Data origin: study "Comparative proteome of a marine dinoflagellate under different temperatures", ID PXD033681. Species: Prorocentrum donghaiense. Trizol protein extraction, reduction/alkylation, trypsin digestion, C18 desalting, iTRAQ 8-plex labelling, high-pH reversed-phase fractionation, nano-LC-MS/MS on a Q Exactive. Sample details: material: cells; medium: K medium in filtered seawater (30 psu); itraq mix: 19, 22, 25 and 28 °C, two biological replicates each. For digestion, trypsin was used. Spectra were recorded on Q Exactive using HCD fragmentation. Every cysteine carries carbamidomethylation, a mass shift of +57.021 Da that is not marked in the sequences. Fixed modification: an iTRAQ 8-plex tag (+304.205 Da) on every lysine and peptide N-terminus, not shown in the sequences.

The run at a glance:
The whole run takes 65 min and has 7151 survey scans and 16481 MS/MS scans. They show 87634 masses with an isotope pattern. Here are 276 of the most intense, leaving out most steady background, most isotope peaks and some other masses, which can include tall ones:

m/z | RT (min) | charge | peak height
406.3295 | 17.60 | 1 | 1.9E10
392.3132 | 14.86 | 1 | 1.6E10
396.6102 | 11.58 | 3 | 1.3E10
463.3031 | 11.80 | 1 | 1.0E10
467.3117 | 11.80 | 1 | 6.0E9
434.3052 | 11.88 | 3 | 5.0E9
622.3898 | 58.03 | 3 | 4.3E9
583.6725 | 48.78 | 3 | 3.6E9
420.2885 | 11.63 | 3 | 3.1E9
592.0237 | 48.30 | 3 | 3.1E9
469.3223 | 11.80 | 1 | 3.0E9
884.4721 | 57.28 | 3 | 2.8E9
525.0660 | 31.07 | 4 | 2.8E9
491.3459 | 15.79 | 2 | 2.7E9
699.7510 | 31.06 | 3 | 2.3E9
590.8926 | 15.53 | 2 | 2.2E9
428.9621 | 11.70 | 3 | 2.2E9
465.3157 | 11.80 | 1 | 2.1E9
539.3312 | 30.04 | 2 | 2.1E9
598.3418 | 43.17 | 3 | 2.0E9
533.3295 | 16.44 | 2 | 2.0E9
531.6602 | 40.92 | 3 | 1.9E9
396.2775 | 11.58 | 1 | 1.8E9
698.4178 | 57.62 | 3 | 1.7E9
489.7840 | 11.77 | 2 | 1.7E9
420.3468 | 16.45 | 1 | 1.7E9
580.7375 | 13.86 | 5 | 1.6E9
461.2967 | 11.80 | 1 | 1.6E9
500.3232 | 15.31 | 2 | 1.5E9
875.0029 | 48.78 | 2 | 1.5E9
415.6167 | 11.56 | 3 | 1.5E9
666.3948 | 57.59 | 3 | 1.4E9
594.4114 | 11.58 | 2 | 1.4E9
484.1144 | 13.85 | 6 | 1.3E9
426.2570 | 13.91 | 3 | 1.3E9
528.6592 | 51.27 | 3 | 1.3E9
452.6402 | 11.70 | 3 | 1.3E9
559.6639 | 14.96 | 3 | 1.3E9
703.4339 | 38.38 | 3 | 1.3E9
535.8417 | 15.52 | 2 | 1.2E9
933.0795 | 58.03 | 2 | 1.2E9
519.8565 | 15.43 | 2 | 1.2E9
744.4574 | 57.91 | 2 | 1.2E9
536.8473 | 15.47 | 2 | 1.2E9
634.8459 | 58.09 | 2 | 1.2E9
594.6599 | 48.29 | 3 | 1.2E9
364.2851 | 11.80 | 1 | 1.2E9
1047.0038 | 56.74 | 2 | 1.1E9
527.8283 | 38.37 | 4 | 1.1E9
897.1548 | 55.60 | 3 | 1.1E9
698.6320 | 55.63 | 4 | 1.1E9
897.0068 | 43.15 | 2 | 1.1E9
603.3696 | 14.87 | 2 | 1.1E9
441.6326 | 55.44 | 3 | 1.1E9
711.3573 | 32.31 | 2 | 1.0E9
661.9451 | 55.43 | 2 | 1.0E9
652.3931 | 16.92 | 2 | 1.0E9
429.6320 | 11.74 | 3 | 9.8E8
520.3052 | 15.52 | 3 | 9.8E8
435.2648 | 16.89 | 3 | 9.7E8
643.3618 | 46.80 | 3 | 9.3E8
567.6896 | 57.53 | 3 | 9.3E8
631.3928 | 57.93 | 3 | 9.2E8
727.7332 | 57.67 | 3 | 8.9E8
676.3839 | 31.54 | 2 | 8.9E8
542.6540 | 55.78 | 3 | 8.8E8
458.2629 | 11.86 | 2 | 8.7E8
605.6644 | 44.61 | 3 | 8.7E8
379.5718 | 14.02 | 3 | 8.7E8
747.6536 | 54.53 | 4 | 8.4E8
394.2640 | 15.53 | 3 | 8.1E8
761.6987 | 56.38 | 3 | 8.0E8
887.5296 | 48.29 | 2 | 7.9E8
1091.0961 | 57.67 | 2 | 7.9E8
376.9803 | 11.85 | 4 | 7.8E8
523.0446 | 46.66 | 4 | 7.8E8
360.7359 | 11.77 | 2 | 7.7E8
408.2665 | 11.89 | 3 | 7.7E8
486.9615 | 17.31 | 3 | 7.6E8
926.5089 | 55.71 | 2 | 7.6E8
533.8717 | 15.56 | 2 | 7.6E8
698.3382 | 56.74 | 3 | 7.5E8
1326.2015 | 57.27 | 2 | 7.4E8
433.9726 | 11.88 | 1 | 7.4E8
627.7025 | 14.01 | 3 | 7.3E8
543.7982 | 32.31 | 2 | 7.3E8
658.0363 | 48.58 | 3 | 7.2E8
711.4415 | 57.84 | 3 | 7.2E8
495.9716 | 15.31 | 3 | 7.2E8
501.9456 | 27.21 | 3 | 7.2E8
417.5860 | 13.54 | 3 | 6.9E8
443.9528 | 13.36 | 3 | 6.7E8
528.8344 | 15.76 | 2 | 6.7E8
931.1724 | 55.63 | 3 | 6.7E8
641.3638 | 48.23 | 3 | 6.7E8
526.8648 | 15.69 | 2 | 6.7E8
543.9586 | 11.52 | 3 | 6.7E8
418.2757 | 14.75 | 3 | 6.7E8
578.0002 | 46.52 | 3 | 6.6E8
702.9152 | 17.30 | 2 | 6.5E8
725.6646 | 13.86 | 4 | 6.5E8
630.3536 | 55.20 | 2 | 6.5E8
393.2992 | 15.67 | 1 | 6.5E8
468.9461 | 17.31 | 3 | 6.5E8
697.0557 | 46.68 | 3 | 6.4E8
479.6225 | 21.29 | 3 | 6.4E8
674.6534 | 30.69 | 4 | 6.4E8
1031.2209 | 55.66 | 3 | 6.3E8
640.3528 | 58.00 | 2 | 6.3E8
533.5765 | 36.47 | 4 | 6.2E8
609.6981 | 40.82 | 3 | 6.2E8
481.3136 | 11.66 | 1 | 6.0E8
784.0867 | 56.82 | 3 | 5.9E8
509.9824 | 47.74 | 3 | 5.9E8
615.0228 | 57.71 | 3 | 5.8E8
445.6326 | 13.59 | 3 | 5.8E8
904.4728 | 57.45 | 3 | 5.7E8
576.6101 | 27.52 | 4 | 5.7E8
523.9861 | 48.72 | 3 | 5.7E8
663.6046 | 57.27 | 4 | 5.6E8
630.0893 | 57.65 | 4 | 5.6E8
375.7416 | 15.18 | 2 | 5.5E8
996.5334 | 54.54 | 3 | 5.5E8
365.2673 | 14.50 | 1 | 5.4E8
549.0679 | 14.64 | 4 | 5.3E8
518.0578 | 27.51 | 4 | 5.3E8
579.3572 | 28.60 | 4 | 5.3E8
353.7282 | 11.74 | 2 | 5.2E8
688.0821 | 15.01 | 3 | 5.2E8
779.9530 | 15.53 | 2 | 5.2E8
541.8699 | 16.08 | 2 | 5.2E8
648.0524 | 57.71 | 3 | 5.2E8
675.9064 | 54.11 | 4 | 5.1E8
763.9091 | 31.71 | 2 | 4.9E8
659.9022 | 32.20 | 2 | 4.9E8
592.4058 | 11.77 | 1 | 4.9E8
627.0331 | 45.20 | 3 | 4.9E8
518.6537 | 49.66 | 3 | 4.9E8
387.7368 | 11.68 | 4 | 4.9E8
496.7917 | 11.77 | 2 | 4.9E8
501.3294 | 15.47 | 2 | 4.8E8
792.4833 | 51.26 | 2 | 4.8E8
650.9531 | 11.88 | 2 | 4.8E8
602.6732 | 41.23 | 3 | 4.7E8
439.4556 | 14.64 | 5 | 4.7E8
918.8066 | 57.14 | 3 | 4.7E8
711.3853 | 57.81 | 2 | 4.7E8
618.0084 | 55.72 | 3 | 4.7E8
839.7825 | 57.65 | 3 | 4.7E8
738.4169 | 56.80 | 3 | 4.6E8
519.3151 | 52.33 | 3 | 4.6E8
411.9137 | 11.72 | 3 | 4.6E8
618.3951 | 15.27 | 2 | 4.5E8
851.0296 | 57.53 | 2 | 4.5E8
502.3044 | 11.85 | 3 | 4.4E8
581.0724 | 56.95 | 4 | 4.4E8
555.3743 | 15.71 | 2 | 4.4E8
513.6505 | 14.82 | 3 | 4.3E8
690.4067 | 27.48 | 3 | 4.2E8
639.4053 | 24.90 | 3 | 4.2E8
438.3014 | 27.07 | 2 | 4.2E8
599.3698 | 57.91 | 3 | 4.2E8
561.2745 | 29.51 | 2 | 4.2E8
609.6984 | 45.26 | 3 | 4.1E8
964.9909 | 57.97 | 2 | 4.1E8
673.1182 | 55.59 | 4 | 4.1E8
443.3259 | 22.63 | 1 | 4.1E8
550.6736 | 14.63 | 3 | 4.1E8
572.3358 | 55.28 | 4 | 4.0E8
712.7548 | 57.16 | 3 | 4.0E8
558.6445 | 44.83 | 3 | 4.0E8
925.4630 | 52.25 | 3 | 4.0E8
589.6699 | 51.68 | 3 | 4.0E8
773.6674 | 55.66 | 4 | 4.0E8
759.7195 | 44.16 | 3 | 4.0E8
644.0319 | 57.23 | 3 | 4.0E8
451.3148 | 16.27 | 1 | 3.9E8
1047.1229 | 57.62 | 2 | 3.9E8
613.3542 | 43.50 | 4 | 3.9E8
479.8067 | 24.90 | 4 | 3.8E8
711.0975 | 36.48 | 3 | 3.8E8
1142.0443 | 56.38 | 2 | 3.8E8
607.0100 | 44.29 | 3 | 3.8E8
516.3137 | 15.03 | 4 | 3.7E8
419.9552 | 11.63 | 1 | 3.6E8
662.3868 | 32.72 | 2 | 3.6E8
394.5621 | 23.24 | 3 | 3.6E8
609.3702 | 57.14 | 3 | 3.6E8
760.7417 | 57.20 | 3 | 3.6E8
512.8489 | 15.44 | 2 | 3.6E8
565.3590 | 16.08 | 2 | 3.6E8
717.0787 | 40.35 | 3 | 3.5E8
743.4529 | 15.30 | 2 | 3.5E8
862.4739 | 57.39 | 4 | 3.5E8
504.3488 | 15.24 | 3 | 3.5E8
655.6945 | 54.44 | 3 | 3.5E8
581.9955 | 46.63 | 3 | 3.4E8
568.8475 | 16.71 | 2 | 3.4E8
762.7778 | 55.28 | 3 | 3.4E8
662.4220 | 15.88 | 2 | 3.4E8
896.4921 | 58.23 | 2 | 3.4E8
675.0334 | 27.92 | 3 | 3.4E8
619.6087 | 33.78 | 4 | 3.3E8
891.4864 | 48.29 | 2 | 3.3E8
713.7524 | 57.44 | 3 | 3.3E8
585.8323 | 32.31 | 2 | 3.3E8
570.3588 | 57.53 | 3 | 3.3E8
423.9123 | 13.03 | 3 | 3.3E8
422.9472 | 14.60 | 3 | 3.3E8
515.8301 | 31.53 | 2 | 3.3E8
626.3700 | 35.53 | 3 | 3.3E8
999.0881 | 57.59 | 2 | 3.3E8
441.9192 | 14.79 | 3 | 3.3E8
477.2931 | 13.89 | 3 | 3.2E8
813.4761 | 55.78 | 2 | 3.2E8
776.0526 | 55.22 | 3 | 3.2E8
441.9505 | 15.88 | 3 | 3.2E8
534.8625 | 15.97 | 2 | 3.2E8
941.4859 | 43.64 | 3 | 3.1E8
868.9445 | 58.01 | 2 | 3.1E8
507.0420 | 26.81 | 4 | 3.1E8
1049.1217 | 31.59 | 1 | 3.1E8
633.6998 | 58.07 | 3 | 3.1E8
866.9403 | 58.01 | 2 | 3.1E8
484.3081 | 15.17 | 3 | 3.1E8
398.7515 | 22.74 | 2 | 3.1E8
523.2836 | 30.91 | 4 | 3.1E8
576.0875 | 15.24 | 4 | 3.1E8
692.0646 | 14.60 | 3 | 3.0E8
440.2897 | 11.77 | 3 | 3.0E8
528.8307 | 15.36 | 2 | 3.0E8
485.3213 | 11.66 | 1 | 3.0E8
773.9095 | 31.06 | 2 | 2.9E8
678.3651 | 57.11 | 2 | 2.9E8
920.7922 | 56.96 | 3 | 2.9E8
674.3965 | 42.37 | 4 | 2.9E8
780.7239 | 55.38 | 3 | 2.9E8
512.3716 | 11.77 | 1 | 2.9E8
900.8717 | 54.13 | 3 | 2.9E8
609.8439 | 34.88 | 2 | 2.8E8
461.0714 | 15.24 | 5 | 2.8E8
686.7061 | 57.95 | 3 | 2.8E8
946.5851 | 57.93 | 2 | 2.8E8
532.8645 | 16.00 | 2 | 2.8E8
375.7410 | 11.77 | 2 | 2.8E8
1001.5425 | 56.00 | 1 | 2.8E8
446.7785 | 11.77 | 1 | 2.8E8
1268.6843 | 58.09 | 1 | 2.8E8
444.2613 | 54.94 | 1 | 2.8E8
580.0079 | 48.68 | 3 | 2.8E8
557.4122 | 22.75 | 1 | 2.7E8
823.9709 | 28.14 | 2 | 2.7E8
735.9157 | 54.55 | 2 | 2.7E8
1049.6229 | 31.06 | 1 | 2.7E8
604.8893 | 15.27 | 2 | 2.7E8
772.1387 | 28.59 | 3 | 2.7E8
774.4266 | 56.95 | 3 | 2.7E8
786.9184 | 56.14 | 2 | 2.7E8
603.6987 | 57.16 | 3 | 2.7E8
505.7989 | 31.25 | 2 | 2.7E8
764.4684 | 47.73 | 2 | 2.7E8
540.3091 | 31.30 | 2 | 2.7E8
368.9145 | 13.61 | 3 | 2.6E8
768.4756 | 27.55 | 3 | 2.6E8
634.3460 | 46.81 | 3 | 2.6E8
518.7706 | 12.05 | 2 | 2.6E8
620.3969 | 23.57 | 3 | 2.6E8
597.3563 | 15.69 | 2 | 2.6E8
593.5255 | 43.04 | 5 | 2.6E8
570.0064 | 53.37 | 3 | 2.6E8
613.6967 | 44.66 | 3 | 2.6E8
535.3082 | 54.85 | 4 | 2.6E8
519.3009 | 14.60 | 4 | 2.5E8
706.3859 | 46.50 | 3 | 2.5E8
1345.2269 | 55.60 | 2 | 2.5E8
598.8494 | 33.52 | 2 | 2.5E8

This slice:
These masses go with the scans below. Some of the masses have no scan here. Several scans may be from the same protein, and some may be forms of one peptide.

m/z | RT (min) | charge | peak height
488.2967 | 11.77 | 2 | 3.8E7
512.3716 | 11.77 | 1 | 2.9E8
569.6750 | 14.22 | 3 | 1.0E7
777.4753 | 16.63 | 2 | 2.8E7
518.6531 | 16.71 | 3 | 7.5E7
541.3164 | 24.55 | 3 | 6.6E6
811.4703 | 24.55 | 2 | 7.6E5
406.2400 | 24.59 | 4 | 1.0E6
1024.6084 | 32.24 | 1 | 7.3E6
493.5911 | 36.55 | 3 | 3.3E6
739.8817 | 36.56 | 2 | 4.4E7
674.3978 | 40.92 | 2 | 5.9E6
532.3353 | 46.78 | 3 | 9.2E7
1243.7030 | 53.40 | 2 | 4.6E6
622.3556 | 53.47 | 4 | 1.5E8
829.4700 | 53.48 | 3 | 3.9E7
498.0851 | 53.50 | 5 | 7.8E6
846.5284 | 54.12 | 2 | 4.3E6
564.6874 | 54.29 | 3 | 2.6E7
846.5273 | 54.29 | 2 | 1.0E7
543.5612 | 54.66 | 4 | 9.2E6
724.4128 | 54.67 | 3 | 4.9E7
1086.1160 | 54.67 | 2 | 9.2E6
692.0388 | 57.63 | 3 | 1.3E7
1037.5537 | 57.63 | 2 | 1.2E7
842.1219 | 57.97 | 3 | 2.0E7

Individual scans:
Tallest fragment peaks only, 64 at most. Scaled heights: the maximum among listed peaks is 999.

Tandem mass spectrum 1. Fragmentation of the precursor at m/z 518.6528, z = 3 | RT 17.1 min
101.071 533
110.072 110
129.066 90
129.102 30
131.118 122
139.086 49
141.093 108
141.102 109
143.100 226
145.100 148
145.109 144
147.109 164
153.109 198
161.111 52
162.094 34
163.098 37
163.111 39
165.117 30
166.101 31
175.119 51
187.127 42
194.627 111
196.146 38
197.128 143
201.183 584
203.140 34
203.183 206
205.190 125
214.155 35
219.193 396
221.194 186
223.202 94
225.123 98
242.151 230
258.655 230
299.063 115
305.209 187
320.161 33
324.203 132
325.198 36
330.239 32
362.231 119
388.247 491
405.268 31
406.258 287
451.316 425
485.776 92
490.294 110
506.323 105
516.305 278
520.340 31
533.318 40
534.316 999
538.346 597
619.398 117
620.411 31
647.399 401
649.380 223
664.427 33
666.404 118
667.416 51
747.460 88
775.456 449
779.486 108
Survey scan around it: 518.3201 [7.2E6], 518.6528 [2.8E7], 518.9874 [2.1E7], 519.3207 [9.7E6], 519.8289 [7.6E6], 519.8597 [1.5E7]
Identified fragments:
  101.07 Q immonium
  305.21 intact tag
  406.26 b_1
  451.32 y_1
  506.32 a_2
  516.31 b_2-H2O
  520.34 y_2-H2O
  534.32 b_2
  538.35 y_2
  619.40 a_3
  647.40 b_3
  649.38 y_3-NH3
  666.40 y_3
  747.46 a_4
  775.46 b_4
  779.49 y_4
Interpretation: TQLQLQSK
Confidence: confident
Protein: Uncharacterized protein (PCOR1329_LOCUS14853, A0ABN9QTS4, Prorocentrum cordatum)

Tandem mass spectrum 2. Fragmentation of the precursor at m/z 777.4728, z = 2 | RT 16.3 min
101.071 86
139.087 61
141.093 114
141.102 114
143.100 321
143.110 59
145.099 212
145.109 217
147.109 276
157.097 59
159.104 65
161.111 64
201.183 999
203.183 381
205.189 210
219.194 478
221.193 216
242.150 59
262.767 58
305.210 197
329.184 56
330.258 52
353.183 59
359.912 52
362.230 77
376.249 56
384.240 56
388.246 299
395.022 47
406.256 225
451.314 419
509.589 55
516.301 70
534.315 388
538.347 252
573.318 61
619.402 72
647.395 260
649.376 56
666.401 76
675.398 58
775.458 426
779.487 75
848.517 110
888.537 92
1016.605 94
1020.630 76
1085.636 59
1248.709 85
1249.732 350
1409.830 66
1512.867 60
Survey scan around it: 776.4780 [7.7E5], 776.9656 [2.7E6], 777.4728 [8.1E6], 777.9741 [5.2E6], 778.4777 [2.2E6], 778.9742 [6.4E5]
Same neutral mass as scan 1, in a different charge state. Recurring here: that scan's b_1, b_2, b_3, b_4, y_1, y_2, y_3 and y_4.
Identified fragments:
  101.07 Q immonium
  305.21 intact tag
  406.26 b_1
  451.31 y_1
  516.30 b_2-H2O
  534.32 b_2
  538.35 y_2
  619.40 a_3
  647.40 b_3
  649.38 y_3-NH3
  666.40 y_3
  775.46 b_4
  779.49 y_4
  888.54 b_5
  1016.61 b_6
  1020.63 y_6
Interpretation: TQLQLQSK
Confidence: confident
Protein: Uncharacterized protein (PCOR1329_LOCUS14853, A0ABN9QTS4, Prorocentrum cordatum)

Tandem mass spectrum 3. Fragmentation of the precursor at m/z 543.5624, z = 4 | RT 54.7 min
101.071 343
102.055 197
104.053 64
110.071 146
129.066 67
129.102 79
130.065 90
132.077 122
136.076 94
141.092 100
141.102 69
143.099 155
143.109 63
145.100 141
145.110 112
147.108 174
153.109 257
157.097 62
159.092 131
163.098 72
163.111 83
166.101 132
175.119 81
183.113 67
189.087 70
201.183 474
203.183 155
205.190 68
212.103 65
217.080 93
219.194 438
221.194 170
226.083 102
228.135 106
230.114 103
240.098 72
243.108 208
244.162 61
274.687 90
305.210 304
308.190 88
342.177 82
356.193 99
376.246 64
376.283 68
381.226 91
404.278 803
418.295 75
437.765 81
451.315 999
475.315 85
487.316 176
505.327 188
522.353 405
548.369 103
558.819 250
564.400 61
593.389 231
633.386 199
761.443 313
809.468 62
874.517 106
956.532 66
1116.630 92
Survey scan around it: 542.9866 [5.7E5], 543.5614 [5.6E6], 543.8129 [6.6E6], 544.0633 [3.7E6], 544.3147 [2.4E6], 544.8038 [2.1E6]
Identified fragments:
  101.07 Q immonium
  102.06 E immonium
  305.21 intact tag
  342.18 int. NQV
  356.19 int. QLN
  376.28 a_1
  404.28 b_1
  451.32 y_1
  487.32 b_2-H2O
  505.33 b_2
  522.35 y_2
  593.39 y_3
  633.39 b_3
  761.44 b_4
  809.47 y_5
  874.52 b_5
  956.53 y_6
  1116.63 b_7
Interpretation: VTQQLNQVFSEAAK
Confidence: confident
Protein: GMP reductase (PCOR1329_LOCUS67150, A0ABN9WGI8, Prorocentrum cordatum)

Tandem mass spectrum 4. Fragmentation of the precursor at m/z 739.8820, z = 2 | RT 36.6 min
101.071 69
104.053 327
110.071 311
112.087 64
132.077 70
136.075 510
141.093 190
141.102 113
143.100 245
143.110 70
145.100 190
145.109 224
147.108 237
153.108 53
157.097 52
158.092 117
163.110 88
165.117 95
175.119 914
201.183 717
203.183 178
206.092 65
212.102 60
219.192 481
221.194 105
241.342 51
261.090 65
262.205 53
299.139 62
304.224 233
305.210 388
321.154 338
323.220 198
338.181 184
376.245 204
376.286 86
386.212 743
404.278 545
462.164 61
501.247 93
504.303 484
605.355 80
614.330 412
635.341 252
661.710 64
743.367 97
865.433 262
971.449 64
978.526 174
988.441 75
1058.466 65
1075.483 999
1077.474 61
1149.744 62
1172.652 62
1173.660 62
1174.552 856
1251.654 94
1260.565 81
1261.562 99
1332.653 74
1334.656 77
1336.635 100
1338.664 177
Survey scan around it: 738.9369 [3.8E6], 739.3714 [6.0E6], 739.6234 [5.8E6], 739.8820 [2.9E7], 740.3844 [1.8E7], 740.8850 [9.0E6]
Identified fragments:
  104.05 M immonium
  112.09 R-NH3 immonium
  136.08 Y immonium
  158.09 y_1-NH3
  175.12 y_1
  305.21 intact tag
  321.15 y_2-NH3
  338.18 y_2
  376.29 a_1
  404.28 b_1
  462.16 int. SNME
  501.25 y_3
  605.36 b_3
  614.33 y_4
  743.37 y_5
  865.43 b_5
  978.53 b_6
  988.44 y_7
  1058.47 y_8-NH3
  1075.48 y_8
Interpretation: VSNMELYYR
Confidence: confident
Protein: Clathrin heavy chain (PCOR1329_LOCUS56914, A0ABN9VCX2, Prorocentrum cordatum)

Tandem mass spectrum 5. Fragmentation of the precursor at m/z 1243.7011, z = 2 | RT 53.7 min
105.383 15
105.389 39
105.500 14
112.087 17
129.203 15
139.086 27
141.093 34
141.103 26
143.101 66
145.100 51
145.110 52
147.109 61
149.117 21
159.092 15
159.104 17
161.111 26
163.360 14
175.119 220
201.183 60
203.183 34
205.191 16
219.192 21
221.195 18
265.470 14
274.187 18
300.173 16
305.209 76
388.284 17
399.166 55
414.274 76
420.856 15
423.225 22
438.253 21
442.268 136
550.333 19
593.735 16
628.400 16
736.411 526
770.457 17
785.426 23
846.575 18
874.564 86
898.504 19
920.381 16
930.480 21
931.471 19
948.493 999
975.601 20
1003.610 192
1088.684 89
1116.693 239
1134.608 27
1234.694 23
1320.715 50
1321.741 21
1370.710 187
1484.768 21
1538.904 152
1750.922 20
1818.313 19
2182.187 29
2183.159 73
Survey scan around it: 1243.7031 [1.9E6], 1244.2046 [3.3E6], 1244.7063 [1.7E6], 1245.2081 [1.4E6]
Identified fragments:
  112.09 R-NH3 immonium
  159.09 W immonium
  175.12 y_1
  274.19 y_2
  305.21 intact tag
  399.17 int. PDW
  414.27 a_1
  423.23 int. PPLD
  442.27 b_1
  550.33 y_4
  736.41 y_5
  846.58 a_2
  874.56 b_2
  930.48 y_7-H2O
  931.47 y_7-NH3
  948.49 y_7
  975.60 a_3
  1003.61 b_3
  1116.69 b_4
  1234.69 precursor-H2O^2
  1370.71 y_11
  1538.90 b_8
Interpretation: HKELPPLDPDWLYVR
Confidence: confident
Protein: 40S ribosomal protein S19 (PCOR1329_LOCUS12747, A0ABN9QNJ9, Prorocentrum cordatum)

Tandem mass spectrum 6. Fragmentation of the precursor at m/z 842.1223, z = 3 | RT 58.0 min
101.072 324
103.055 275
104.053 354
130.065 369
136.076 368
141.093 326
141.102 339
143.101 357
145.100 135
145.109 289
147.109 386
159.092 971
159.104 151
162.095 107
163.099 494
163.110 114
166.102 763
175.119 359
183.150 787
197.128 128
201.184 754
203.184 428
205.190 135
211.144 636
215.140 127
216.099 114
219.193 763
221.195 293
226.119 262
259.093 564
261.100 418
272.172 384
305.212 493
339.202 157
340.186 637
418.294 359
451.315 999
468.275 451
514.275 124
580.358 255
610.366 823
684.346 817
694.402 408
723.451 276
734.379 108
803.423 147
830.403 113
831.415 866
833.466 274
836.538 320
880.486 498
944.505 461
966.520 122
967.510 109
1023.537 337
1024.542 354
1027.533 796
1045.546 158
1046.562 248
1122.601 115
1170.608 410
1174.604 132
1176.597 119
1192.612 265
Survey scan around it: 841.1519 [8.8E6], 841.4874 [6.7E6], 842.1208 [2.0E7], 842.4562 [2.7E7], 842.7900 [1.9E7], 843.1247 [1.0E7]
Identified fragments:
  136.08 Y immonium
  159.09 W immonium
  305.21 intact tag
  340.19 int. PIE
  451.32 y_1
  468.28 b_1
  580.36 y_2
  684.35 b_3
  694.40 y_3
  803.42 a_4
  831.42 b_4
  880.49 y_4
  944.51 b_5
  1027.53 b_6-H2O
  1045.55 b_6
  1122.60 y_6
  1174.60 b_7-H2O
  1192.61 b_7
Interpretation: YSEFITFPIELWNEK
Confidence: confident
Protein: Uncharacterized protein (PCOR1329_LOCUS24655, A0ABN9RXR6, Prorocentrum cordatum)

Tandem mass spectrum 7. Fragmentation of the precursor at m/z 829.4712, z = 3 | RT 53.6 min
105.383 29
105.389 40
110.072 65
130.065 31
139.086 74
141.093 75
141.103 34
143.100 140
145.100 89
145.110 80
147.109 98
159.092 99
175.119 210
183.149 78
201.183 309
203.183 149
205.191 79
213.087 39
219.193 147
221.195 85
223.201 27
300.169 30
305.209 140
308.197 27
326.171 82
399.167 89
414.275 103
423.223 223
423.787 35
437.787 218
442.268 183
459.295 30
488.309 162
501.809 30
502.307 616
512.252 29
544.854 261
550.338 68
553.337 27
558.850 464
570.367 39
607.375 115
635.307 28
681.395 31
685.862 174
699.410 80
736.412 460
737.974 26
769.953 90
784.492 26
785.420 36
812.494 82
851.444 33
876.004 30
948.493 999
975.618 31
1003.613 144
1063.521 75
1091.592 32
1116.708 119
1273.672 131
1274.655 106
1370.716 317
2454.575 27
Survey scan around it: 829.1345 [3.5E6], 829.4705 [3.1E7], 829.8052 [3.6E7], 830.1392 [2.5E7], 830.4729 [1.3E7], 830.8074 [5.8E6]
The same neutral mass as scan 5, at another charge and at about the same time. The peaks in common include that scan's b_1, b_3, b_4, y_1, y_4, y_5, y_7 and y_11.
Identified fragments:
  110.07 H immonium
  159.09 W immonium
  175.12 y_1
  213.09 int. DP
  300.17 int. WL
  308.20 int. LPP
  326.17 int. PLD
  399.17 int. PDW
  414.28 a_1
  423.22 int. PPLD
  437.79 b_2^2
  442.27 b_1
  502.31 b_3^2
  512.25 int. PDWL
  550.34 y_4
  558.85 b_4^2
  607.38 b_5^2
  635.31 int. PPLDPD
  685.86 y_11^2
  736.41 y_5
  769.95 b_8^2
  851.44 y_6
  876.00 b_10^2
  948.49 y_7
  975.62 a_3
  1003.61 b_3
  1063.52 y_8
  1116.71 b_4
  1273.67 y_10
  1370.72 y_11
Interpretation: HKELPPLDPDWLYVR
Confidence: confident
Protein: 40S ribosomal protein S19 (PCOR1329_LOCUS12747, A0ABN9QNJ9, Prorocentrum cordatum)

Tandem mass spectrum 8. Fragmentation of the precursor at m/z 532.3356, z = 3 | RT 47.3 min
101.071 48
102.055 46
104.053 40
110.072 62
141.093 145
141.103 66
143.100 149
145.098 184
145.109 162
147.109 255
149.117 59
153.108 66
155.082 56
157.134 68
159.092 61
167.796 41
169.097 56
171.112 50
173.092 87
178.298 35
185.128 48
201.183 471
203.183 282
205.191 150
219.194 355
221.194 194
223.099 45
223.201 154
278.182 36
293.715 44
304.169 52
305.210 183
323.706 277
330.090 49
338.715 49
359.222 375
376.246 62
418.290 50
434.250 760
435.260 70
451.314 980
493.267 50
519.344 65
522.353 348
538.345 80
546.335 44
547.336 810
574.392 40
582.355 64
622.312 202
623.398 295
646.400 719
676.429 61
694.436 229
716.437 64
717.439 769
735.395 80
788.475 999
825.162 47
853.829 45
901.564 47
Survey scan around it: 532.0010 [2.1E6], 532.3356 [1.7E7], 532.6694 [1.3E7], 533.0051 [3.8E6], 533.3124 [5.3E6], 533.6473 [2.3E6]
Identified fragments:
  102.06 E immonium
  305.21 intact tag
  434.25 b_1
  451.31 y_1
  519.34 a_2
  547.34 b_2
  646.40 b_3
  717.44 b_4
Interpretation: EIVALLAEK isolated at M+1
Confidence: likely
Protein: Uncharacterized protein (PCOR1329_LOCUS43748, A0ABN9TZ48, Prorocentrum cordatum), if the peptide is right

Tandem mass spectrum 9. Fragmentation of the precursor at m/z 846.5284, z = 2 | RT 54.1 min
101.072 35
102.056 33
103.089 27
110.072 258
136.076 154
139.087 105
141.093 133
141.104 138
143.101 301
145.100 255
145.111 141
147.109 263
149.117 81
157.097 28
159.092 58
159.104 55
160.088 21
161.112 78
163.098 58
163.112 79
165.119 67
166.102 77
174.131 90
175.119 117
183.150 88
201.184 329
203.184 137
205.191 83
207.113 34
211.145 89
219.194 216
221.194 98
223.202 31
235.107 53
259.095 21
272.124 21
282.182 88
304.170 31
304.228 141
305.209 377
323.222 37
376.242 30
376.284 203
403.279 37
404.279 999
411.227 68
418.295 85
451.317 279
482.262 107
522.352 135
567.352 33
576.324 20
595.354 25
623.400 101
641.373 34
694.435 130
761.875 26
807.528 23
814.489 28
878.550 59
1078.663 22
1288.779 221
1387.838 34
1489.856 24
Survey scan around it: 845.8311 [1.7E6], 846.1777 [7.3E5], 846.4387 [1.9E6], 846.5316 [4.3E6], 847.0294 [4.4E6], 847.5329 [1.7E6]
Identified fragments:
  102.06 E immonium
  272.12 int. AEA
  282.18 int. PLA
  305.21 intact tag
  376.28 a_1
  404.28 b_1
  451.32 y_1
  482.26 int. PLAEA
  522.35 y_2
  623.40 y_3
  694.44 y_4
  807.53 y_5
  814.49 b_5
  878.55 y_6
  1288.78 y_10
Interpretation: VPLAEALATAK
Confidence: confident
Protein: Uncharacterized protein (PCOR1329_LOCUS57046, A0ABN9VDH7, Prorocentrum cordatum)

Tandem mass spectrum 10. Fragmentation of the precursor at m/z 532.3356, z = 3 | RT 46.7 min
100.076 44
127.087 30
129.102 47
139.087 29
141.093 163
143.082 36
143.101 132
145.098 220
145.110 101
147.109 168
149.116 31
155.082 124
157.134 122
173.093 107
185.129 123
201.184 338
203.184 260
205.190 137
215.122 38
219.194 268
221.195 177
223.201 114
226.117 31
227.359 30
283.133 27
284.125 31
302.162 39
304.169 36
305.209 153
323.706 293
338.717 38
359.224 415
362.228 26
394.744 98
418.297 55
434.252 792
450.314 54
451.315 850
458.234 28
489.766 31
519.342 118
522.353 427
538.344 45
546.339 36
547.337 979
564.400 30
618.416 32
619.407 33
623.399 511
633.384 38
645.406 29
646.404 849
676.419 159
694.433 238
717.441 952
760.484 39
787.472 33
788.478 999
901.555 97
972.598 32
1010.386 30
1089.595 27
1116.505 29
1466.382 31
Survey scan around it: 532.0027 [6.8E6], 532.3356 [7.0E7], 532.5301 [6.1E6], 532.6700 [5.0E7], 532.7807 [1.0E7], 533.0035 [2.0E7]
Identified fragments:
  305.21 intact tag
  434.25 b_1
  451.32 y_1
  519.34 a_2
  547.34 b_2
  633.38 y_3-H2O
  646.40 b_3
  717.44 b_4
Interpretation: EIVALLAEK isolated at M+1
Confidence: likely
Other possibilities: EIVALLEAK isolated at M+1 [unlikely]
The order of two neighbouring residues is in doubt.
Protein: Uncharacterized protein (PCOR1329_LOCUS43748, A0ABN9TZ48, Prorocentrum cordatum), if the peptide is right

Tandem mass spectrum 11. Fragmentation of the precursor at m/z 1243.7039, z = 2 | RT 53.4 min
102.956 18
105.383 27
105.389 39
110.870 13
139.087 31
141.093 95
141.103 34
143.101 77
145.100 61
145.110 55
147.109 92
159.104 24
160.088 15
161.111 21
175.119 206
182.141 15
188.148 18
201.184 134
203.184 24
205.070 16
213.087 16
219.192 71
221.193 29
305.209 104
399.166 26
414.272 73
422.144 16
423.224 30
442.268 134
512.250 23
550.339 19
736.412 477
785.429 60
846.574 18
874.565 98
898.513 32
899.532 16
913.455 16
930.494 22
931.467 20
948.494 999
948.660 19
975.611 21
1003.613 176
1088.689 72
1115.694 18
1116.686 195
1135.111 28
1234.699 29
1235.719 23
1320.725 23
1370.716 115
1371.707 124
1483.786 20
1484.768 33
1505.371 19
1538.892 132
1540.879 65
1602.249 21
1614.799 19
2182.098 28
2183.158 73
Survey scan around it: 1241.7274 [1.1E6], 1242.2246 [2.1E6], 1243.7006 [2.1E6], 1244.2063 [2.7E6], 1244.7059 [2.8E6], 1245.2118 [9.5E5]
The same neutral mass as scan 7, at another charge and at about the same time. The peaks in common include that scan's b_1, b_3, b_4, y_1, y_4, y_5, y_7 and y_11.
Identified fragments:
  175.12 y_1
  213.09 int. DP
  305.21 intact tag
  399.17 int. PDW
  414.27 a_1
  423.22 int. PPLD
  442.27 b_1
  512.25 int. PDWL
  550.34 y_4
  736.41 y_5
  846.57 a_2
  874.57 b_2
  930.49 y_7-H2O
  931.47 y_7-NH3
  948.49 y_7
  975.61 a_3
  1003.61 b_3
  1116.69 b_4
  1234.70 precursor-H2O^2
  1370.72 y_11
  1483.79 y_12
  1538.89 b_8
Interpretation: HKELPPLDPDWLYVR
Confidence: confident
Protein: 40S ribosomal protein S19 (PCOR1329_LOCUS12747, A0ABN9QNJ9, Prorocentrum cordatum)

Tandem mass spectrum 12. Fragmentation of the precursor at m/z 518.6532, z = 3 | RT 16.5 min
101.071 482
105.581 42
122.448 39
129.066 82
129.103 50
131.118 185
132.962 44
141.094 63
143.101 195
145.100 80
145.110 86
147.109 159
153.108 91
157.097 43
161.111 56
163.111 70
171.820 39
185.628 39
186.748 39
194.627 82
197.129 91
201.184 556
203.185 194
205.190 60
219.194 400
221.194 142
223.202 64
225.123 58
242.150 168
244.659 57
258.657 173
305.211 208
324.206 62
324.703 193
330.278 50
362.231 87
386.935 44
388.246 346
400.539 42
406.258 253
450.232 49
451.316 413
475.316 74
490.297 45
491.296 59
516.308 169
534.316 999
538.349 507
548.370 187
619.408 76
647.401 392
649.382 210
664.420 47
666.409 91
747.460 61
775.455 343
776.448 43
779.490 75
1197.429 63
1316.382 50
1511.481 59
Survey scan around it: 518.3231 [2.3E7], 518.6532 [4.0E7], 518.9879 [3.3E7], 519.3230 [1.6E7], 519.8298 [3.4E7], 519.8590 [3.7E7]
The same precursor as scan 1. Shared peaks include scan 1's b_1, b_2, b_3, b_4, y_1, y_2, y_3 and y_4.
Identified fragments:
  101.07 Q immonium
  242.15 int. QL
  305.21 intact tag
  324.70 y_3-H2O^2
  406.26 b_1
  451.32 y_1
  516.31 b_2-H2O
  534.32 b_2
  538.35 y_2
  619.41 a_3
  647.40 b_3
  649.38 y_3-NH3
  666.41 y_3
  747.46 a_4
  775.46 b_4
  779.49 y_4
Interpretation: TQLQLQSK
Confidence: confident
Protein: Uncharacterized protein (PCOR1329_LOCUS14853, A0ABN9QTS4, Prorocentrum cordatum)

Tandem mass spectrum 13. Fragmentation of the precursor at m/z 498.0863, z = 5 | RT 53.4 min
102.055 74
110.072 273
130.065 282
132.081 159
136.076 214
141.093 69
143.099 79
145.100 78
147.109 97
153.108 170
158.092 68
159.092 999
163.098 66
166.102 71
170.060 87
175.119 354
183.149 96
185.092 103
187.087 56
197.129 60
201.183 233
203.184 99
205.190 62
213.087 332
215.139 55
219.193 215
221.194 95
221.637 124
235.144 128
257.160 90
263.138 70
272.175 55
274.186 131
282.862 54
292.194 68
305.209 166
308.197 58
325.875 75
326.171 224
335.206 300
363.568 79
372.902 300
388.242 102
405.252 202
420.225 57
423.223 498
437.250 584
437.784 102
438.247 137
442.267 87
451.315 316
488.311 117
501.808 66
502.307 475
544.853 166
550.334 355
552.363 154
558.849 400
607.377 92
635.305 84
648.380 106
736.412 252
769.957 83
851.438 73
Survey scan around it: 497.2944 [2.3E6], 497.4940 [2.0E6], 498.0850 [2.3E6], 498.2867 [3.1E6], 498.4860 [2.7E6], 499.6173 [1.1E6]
Same neutral mass as scan 11, in a different charge state and at about the same time. Recurring here: scan 11's b_1, y_1, y_4 and y_5.
Identified fragments:
  102.06 E immonium
  110.07 H immonium
  136.08 Y immonium
  158.09 y_1-NH3
  159.09 W immonium
  175.12 y_1
  185.09 int. DP-CO
  213.09 int. DP
  221.64 b_1^2
  235.14 int. YV-CO
  257.16 y_2-NH3
  263.14 int. YV
  274.19 y_2
  292.19 b_2^3
  305.21 intact tag
  308.20 int. LPP
  326.17 int. PLD
  335.21 b_3^3
  372.90 b_4^3
  405.25 b_5^3
  420.23 y_3-NH3
  423.22 int. PPLD
  437.25 y_3
  437.78 b_2^2
  442.27 b_1
  502.31 b_3^2
  550.33 y_4
  558.85 b_4^2
  607.38 b_5^2
  635.31 int. PPLDPD
  736.41 y_5
  769.96 b_8^2
  851.44 y_6
Interpretation: HKELPPLDPDWLYVR
Confidence: confident
Protein: 40S ribosomal protein S19 (PCOR1329_LOCUS12747, A0ABN9QNJ9, Prorocentrum cordatum)

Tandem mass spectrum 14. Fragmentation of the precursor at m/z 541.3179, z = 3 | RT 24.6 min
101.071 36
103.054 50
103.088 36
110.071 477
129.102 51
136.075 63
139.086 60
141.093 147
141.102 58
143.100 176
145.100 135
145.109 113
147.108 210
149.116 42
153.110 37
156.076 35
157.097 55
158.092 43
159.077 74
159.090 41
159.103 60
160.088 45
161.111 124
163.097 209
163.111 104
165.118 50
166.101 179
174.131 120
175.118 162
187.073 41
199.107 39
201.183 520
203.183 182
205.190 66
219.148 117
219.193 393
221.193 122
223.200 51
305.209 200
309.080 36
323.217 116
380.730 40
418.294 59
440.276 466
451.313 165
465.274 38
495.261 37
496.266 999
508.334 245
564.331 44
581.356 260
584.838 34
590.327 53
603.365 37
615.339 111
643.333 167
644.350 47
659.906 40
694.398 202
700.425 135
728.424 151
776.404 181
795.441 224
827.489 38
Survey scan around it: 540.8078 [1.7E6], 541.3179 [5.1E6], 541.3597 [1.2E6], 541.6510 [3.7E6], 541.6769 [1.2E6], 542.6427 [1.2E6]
Identified fragments:
  136.08 Y immonium
  305.21 intact tag
  418.29 b_1
  451.31 y_1
  508.33 y_2
  581.36 b_2
  694.40 y_4
  700.43 a_3
  728.42 b_3
  795.44 y_5
  827.49 b_4
Interpretation: IYFVTGEGK
Confidence: probable
Protein: Uncharacterized protein (PCOR1329_LOCUS24655, A0ABN9RXR6, Prorocentrum cordatum)

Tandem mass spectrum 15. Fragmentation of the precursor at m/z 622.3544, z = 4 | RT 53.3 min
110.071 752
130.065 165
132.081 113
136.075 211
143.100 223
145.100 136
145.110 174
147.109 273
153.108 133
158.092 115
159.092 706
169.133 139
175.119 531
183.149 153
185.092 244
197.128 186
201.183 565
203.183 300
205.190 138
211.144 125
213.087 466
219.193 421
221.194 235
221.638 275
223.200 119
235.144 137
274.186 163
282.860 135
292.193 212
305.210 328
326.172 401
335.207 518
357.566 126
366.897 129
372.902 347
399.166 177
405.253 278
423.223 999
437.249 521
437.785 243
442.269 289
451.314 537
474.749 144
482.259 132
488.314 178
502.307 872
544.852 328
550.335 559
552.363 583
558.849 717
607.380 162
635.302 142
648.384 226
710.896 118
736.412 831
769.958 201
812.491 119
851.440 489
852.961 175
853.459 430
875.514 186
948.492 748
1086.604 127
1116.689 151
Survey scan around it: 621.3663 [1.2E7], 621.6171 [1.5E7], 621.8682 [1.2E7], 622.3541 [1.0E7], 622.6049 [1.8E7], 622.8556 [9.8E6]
The same neutral mass as scan 5, in a different charge state and at about the same time. Recurring here: that scan's b_1, b_4, y_1, y_2, y_4, y_5 and y_7.
Identified fragments:
  110.07 H immonium
  136.08 Y immonium
  158.09 y_1-NH3
  159.09 W immonium
  175.12 y_1
  183.15 int. LP-CO
  185.09 int. DP-CO
  211.14 int. LP
  213.09 int. DP
  221.64 b_1^2
  274.19 y_2
  292.19 b_2^3
  305.21 intact tag
  326.17 int. PLD
  335.21 b_3^3
  372.90 b_4^3
  399.17 int. PDW
  405.25 b_5^3
  423.22 int. PPLD
  437.25 y_3
  437.79 b_2^2
  442.27 b_1
  474.75 y_7^2
  502.31 b_3^2
  550.34 y_4
  558.85 b_4^2
  607.38 b_5^2
  635.30 int. PPLDPD
  736.41 y_5
  769.96 b_8^2
  851.44 y_6
  948.49 y_7
  1116.69 b_4
Interpretation: HKELPPLDPDWLYVR
Confidence: confident
Protein: 40S ribosomal protein S19 (PCOR1329_LOCUS12747, A0ABN9QNJ9, Prorocentrum cordatum)

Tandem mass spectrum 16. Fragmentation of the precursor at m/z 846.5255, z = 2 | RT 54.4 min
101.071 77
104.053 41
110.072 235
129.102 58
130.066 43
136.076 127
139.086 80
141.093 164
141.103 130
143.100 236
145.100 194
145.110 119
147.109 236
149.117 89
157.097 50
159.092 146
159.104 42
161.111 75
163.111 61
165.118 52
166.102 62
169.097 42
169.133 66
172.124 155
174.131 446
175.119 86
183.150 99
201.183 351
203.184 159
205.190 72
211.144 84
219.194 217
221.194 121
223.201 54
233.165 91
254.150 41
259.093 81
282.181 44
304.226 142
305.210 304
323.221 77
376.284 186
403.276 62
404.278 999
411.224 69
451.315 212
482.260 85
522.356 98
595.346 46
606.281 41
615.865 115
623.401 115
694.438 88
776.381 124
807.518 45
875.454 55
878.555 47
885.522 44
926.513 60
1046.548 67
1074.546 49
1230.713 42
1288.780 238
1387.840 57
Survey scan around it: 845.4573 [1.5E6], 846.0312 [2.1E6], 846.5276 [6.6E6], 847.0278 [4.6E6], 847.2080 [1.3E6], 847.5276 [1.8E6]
Same precursor as scan 9 and at about the same time. Shared peaks include that scan's b_1, y_1, y_2, y_3, y_4, y_5, y_6 and y_10.
Identified fragments:
  282.18 int. PLA
  305.21 intact tag
  376.28 a_1
  404.28 b_1
  411.22 int. PLAE
  451.32 y_1
  482.26 int. PLAEA
  522.36 y_2
  595.35 int. PLAEAL
  623.40 y_3
  694.44 y_4
  807.52 y_5
  878.56 y_6
  885.52 b_6
  1288.78 y_10
Interpretation: VPLAEALATAK
Confidence: confident
Protein: Uncharacterized protein (PCOR1329_LOCUS57046, A0ABN9VDH7, Prorocentrum cordatum)

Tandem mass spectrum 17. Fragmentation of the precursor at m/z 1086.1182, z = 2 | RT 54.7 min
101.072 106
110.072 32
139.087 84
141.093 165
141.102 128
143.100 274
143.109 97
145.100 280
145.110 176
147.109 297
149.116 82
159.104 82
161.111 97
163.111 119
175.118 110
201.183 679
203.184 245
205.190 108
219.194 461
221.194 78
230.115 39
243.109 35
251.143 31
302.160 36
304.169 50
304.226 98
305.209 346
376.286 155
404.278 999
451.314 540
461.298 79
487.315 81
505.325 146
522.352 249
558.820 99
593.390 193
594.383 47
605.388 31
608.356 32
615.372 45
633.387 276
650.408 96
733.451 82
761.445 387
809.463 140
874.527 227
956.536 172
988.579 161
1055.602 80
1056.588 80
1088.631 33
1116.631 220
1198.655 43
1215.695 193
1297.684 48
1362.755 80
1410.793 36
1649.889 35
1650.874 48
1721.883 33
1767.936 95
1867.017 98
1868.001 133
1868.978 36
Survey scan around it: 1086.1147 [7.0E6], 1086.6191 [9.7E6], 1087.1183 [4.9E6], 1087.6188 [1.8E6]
Same neutral mass as scan 3, in a different charge state and at about the same time. Shared peaks include scan 3's b_4, b_5, b_7, y_1, y_2, y_3, y_5 and y_6.
Identified fragments:
  101.07 Q immonium
  230.12 int. TQ
  243.11 int. NQ
  305.21 intact tag
  376.29 a_1
  404.28 b_1
  451.31 y_1
  487.32 b_2-H2O
  505.33 b_2
  522.35 y_2
  593.39 y_3
  605.39 a_3
  615.37 b_3-H2O
  633.39 b_3
  733.45 a_4
  761.45 b_4
  809.46 y_5
  874.53 b_5
  956.54 y_6
  988.58 b_6
  1055.60 y_7
  1088.63 a_7
  1116.63 b_7
  1198.66 b_8-NH3
  1215.70 b_8
  1297.68 y_9
  1362.76 b_9
  1410.79 y_10
  1649.89 b_12
  1767.94 y_13
Interpretation: VTQQLNQVFSEAAK
Confidence: confident
Protein: GMP reductase (PCOR1329_LOCUS67150, A0ABN9WGI8, Prorocentrum cordatum)

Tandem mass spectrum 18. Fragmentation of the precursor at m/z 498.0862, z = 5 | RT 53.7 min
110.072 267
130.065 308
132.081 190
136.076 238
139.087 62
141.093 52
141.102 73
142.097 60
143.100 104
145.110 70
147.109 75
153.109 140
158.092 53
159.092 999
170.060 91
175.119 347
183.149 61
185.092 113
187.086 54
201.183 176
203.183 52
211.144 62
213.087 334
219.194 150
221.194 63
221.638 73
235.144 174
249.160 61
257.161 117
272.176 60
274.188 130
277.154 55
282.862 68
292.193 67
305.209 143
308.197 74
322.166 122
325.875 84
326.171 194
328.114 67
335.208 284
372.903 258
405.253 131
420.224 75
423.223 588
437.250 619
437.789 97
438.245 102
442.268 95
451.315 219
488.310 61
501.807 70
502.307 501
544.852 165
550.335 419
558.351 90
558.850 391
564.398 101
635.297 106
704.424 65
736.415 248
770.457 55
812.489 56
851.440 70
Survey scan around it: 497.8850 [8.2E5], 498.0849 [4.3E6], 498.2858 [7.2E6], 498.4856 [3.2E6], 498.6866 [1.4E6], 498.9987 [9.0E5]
The same precursor as scan 13 and at about the same time. The peaks in common include that scan's b_4^3, b_5^3, y_1, y_2, y_3, y_4, y_5 and y_6.
Identified fragments:
  110.07 H immonium
  136.08 Y immonium
  158.09 y_1-NH3
  159.09 W immonium
  175.12 y_1
  183.15 int. LP-CO
  185.09 int. DP-CO
  211.14 int. LP
  213.09 int. DP
  221.64 b_1^2
  249.16 int. LY-CO
  257.16 y_2-NH3
  274.19 y_2
  277.15 int. LY
  292.19 b_2^3
  305.21 intact tag
  308.20 int. LPP
  326.17 int. PLD
  328.11 int. DPD
  335.21 b_3^3
  372.90 b_4^3
  405.25 b_5^3
  420.22 y_3-NH3
  423.22 int. PPLD
  437.25 y_3
  437.79 b_2^2
  442.27 b_1
  502.31 b_3^2
  550.34 y_4
  558.85 b_4^2
  635.30 int. PPLDPD
  736.42 y_5
  851.44 y_6
Interpretation: HKELPPLDPDWLYVR
Confidence: confident
Protein: 40S ribosomal protein S19 (PCOR1329_LOCUS12747, A0ABN9QNJ9, Prorocentrum cordatum)

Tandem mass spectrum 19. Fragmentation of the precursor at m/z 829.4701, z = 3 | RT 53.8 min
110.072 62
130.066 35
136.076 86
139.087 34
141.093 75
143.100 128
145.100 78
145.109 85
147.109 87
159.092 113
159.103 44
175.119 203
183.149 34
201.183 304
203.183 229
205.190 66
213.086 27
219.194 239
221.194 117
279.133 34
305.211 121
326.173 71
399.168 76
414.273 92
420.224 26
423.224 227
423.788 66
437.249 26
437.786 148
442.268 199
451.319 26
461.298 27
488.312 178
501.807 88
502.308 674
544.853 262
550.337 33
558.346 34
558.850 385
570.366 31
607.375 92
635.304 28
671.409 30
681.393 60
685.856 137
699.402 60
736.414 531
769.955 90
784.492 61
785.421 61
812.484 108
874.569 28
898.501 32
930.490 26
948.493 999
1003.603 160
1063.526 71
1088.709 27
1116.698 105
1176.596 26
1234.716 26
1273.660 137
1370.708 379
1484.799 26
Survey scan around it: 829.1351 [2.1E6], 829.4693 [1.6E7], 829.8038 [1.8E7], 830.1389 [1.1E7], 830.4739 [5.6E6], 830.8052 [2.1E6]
The same neutral mass as scan 15, in a different charge state. The peaks in common include that scan's b_4^2, b_5^2, b_8^2, y_1, y_3, y_4, y_5 and y_7.
Identified fragments:
  110.07 H immonium
  136.08 Y immonium
  159.09 W immonium
  175.12 y_1
  213.09 int. DP
  305.21 intact tag
  326.17 int. PLD
  414.27 a_1
  420.22 y_3-NH3
  423.22 int. PPLD
  437.25 y_3
  437.79 b_2^2
  442.27 b_1
  502.31 b_3^2
  550.34 y_4
  558.85 b_4^2
  607.38 b_5^2
  635.30 int. PPLDPD
  685.86 y_11^2
  736.41 y_5
  769.96 b_8^2
  874.57 b_2
  930.49 y_7-H2O
  948.49 y_7
  1003.60 b_3
  1063.53 y_8
  1116.70 b_4
  1176.60 y_9
  1273.66 y_10
  1370.71 y_11
Interpretation: HKELPPLDPDWLYVR
Confidence: confident
Protein: 40S ribosomal protein S19 (PCOR1329_LOCUS12747, A0ABN9QNJ9, Prorocentrum cordatum)

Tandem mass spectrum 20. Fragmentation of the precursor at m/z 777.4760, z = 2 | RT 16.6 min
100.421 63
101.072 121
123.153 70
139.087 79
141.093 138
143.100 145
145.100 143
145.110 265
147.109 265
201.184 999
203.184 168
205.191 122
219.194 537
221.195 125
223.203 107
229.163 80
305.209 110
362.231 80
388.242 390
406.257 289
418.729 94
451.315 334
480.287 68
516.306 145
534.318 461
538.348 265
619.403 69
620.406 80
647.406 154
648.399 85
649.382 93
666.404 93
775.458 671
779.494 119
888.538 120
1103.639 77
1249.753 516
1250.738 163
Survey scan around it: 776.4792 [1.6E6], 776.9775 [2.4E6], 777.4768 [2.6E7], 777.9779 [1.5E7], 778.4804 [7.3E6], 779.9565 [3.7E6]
The same neutral mass as scan 12, at another charge and at about the same time. Recurring here: that scan's b_1, b_2, b_3, b_4, y_1, y_2, y_3 and y_4.
Identified fragments:
  101.07 Q immonium
  305.21 intact tag
  406.26 b_1
  451.32 y_1
  516.31 b_2-H2O
  534.32 b_2
  538.35 y_2
  619.40 a_3
  647.41 b_3
  648.40 y_3-H2O
  649.38 y_3-NH3
  666.40 y_3
  775.46 b_4
  779.49 y_4
  888.54 b_5
  1103.64 b_7
Interpretation: TQLQLQSK
Confidence: confident
Protein: Uncharacterized protein (PCOR1329_LOCUS14853, A0ABN9QTS4, Prorocentrum cordatum)

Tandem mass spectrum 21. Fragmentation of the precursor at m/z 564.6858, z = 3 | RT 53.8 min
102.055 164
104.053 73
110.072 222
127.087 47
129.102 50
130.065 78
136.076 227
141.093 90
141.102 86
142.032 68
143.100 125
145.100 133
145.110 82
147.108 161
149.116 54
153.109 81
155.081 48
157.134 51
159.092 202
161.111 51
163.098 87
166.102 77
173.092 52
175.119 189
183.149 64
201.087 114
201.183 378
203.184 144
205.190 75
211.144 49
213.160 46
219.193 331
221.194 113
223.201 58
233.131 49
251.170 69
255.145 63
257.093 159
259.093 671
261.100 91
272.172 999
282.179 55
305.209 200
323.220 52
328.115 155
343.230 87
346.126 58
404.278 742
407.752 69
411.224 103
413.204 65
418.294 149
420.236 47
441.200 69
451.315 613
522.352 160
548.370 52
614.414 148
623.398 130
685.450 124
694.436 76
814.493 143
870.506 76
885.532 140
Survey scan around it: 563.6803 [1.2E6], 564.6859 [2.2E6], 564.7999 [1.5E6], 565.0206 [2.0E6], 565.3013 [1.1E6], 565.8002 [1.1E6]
The same neutral mass as scan 16, at another charge. Recurring here: scan 16's b_1, b_6, y_1, y_2, y_3 and y_4.
Identified fragments:
  102.06 E immonium
  282.18 int. PLA
  305.21 intact tag
  404.28 b_1
  411.22 int. PLAE
  451.32 y_1
  522.35 y_2
  614.41 b_3
  623.40 y_3
  685.45 b_4
  694.44 y_4
  814.49 b_5
  885.53 b_6
Interpretation: VPLAEALATAK
Confidence: confident
Protein: Uncharacterized protein (PCOR1329_LOCUS57046, A0ABN9VDH7, Prorocentrum cordatum)

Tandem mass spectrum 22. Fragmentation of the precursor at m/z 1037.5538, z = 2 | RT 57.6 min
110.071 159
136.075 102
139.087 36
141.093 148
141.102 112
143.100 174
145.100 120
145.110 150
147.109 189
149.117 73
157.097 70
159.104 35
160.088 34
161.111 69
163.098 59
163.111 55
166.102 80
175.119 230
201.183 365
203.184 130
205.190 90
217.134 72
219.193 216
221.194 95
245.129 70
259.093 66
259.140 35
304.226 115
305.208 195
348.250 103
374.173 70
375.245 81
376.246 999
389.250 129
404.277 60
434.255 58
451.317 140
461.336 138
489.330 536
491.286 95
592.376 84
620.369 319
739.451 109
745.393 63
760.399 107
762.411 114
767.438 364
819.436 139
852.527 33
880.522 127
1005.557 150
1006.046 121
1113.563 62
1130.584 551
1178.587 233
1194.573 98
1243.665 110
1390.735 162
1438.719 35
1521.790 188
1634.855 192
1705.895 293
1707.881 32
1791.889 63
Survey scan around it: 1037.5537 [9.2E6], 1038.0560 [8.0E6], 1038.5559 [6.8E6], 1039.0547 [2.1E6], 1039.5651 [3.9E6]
Identified fragments:
  175.12 y_1
  259.14 y_2-NH3
  348.25 a_1
  376.25 b_1
  389.25 y_3
  461.34 a_2
  489.33 b_2
  592.38 a_3
  620.37 b_3
  762.41 y_6
  767.44 b_4
  852.53 a_5
  880.52 b_5
  1130.58 y_10-CH4SO
  1194.57 y_10
  1243.67 y_11-CH4SO
  1390.74 y_12-CH4SO
  1634.86 y_14-CH4SO
Interpretation: ALMFIPSTM[+15.9949]PFELTR
Confidence: probable
Protein: Uncharacterized protein (PCOR1329_LOCUS24655, A0ABN9RXR6, Prorocentrum cordatum)

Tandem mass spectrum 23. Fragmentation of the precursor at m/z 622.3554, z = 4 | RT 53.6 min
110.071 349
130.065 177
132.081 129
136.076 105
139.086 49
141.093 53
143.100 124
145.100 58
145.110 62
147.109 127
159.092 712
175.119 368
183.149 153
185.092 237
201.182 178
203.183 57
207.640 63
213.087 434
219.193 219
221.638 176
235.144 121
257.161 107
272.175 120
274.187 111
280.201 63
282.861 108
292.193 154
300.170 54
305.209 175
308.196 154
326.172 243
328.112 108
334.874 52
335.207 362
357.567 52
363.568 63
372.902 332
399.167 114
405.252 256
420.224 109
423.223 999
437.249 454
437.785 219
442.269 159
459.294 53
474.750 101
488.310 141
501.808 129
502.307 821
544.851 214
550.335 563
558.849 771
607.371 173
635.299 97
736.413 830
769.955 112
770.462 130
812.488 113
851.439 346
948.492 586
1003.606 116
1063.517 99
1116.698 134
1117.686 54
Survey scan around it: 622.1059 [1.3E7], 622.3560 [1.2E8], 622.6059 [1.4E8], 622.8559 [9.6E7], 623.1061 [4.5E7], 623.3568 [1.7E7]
The same neutral mass as scan 7, at another charge and at about the same time. Shared peaks include scan 7's b_5^2, b_8^2, y_1, y_4, y_5, y_6, y_7 and y_8.
Identified fragments:
  110.07 H immonium
  136.08 Y immonium
  159.09 W immonium
  175.12 y_1
  185.09 int. DP-CO
  213.09 int. DP
  221.64 b_1^2
  257.16 y_2-NH3
  272.18 int. WL-CO
  274.19 y_2
  292.19 b_2^3
  300.17 int. WL
  305.21 intact tag
  308.20 int. LPP
  326.17 int. PLD
  328.11 int. DPD
  335.21 b_3^3
  372.90 b_4^3
  399.17 int. PDW
  405.25 b_5^3
  420.22 y_3-NH3
  423.22 int. PPLD
  437.25 y_3
  437.79 b_2^2
  442.27 b_1
  474.75 y_7^2
  502.31 b_3^2
  550.34 y_4
  558.85 b_4^2
  607.37 b_5^2
  635.30 int. PPLDPD
  736.41 y_5
  769.96 b_8^2
  770.46 b_8^2 isotope
  851.44 y_6
  948.49 y_7
  1003.61 b_3
  1063.52 y_8
  1116.70 b_4
Interpretation: HKELPPLDPDWLYVR
Confidence: confident
Protein: 40S ribosomal protein S19 (PCOR1329_LOCUS12747, A0ABN9QNJ9, Prorocentrum cordatum)

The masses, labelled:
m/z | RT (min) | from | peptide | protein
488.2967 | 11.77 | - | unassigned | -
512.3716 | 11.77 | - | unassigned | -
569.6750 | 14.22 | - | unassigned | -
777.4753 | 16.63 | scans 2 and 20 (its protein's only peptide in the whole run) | TQLQLQSK | Uncharacterized protein (A0ABN9QTS4) (rests on one peptide)
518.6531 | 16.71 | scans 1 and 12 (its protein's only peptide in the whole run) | TQLQLQSK | Uncharacterized protein (A0ABN9QTS4) (rests on one peptide)
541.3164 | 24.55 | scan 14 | IYFVTGEGK | Uncharacterized protein (A0ABN9RXR6)
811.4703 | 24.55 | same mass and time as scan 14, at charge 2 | IYFVTGEGK | Uncharacterized protein (A0ABN9RXR6)
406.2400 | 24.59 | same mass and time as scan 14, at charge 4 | IYFVTGEGK | Uncharacterized protein (A0ABN9RXR6)
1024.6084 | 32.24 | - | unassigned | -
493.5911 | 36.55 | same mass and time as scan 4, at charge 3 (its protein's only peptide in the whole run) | VSNMELYYR | Clathrin heavy chain (A0ABN9VCX2) (rests on one peptide)
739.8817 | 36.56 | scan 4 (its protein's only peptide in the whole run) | VSNMELYYR | Clathrin heavy chain (A0ABN9VCX2) (rests on one peptide)
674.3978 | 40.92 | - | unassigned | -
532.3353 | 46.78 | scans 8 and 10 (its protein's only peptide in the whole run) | EIVALLAEK isolated at M+1 (uncertain) | Uncharacterized protein (A0ABN9TZ48), if the peptide is right (rests on one peptide)
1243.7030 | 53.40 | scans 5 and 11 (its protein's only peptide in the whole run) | HKELPPLDPDWLYVR | 40S ribosomal protein S19 (A0ABN9QNJ9) (rests on one peptide)
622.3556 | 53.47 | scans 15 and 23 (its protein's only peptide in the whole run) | HKELPPLDPDWLYVR | 40S ribosomal protein S19 (A0ABN9QNJ9) (rests on one peptide)
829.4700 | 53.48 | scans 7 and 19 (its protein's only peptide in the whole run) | HKELPPLDPDWLYVR | 40S ribosomal protein S19 (A0ABN9QNJ9) (rests on one peptide)
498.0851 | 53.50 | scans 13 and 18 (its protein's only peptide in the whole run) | HKELPPLDPDWLYVR | 40S ribosomal protein S19 (A0ABN9QNJ9) (rests on one peptide)
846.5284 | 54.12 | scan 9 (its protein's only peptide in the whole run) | VPLAEALATAK | Uncharacterized protein (A0ABN9VDH7) (rests on one peptide)
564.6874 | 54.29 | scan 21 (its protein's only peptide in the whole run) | VPLAEALATAK | Uncharacterized protein (A0ABN9VDH7) (rests on one peptide)
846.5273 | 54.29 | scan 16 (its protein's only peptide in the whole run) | VPLAEALATAK | Uncharacterized protein (A0ABN9VDH7) (rests on one peptide)
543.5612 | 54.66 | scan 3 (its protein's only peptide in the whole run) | VTQQLNQVFSEAAK | GMP reductase (A0ABN9WGI8) (rests on one peptide)
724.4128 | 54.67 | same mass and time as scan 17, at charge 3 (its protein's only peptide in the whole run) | VTQQLNQVFSEAAK | GMP reductase (A0ABN9WGI8) (rests on one peptide)
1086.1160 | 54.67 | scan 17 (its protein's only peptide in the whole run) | VTQQLNQVFSEAAK | GMP reductase (A0ABN9WGI8) (rests on one peptide)
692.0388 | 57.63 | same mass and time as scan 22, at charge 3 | ALMFIPSTM[+15.9949]PFELTR | Uncharacterized protein (A0ABN9RXR6)
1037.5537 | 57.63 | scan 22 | ALMFIPSTM[+15.9949]PFELTR | Uncharacterized protein (A0ABN9RXR6)
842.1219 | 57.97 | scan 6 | YSEFITFPIELWNEK | Uncharacterized protein (A0ABN9RXR6)

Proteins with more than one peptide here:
- Scans 6, 14 and 22: 3 peptides of Uncharacterized protein (PCOR1329_LOCUS24655, A0ABN9RXR6, Prorocentrum cordatum). These scans cover residues 80-94, 178-192 and 333-341 of its 788 residues.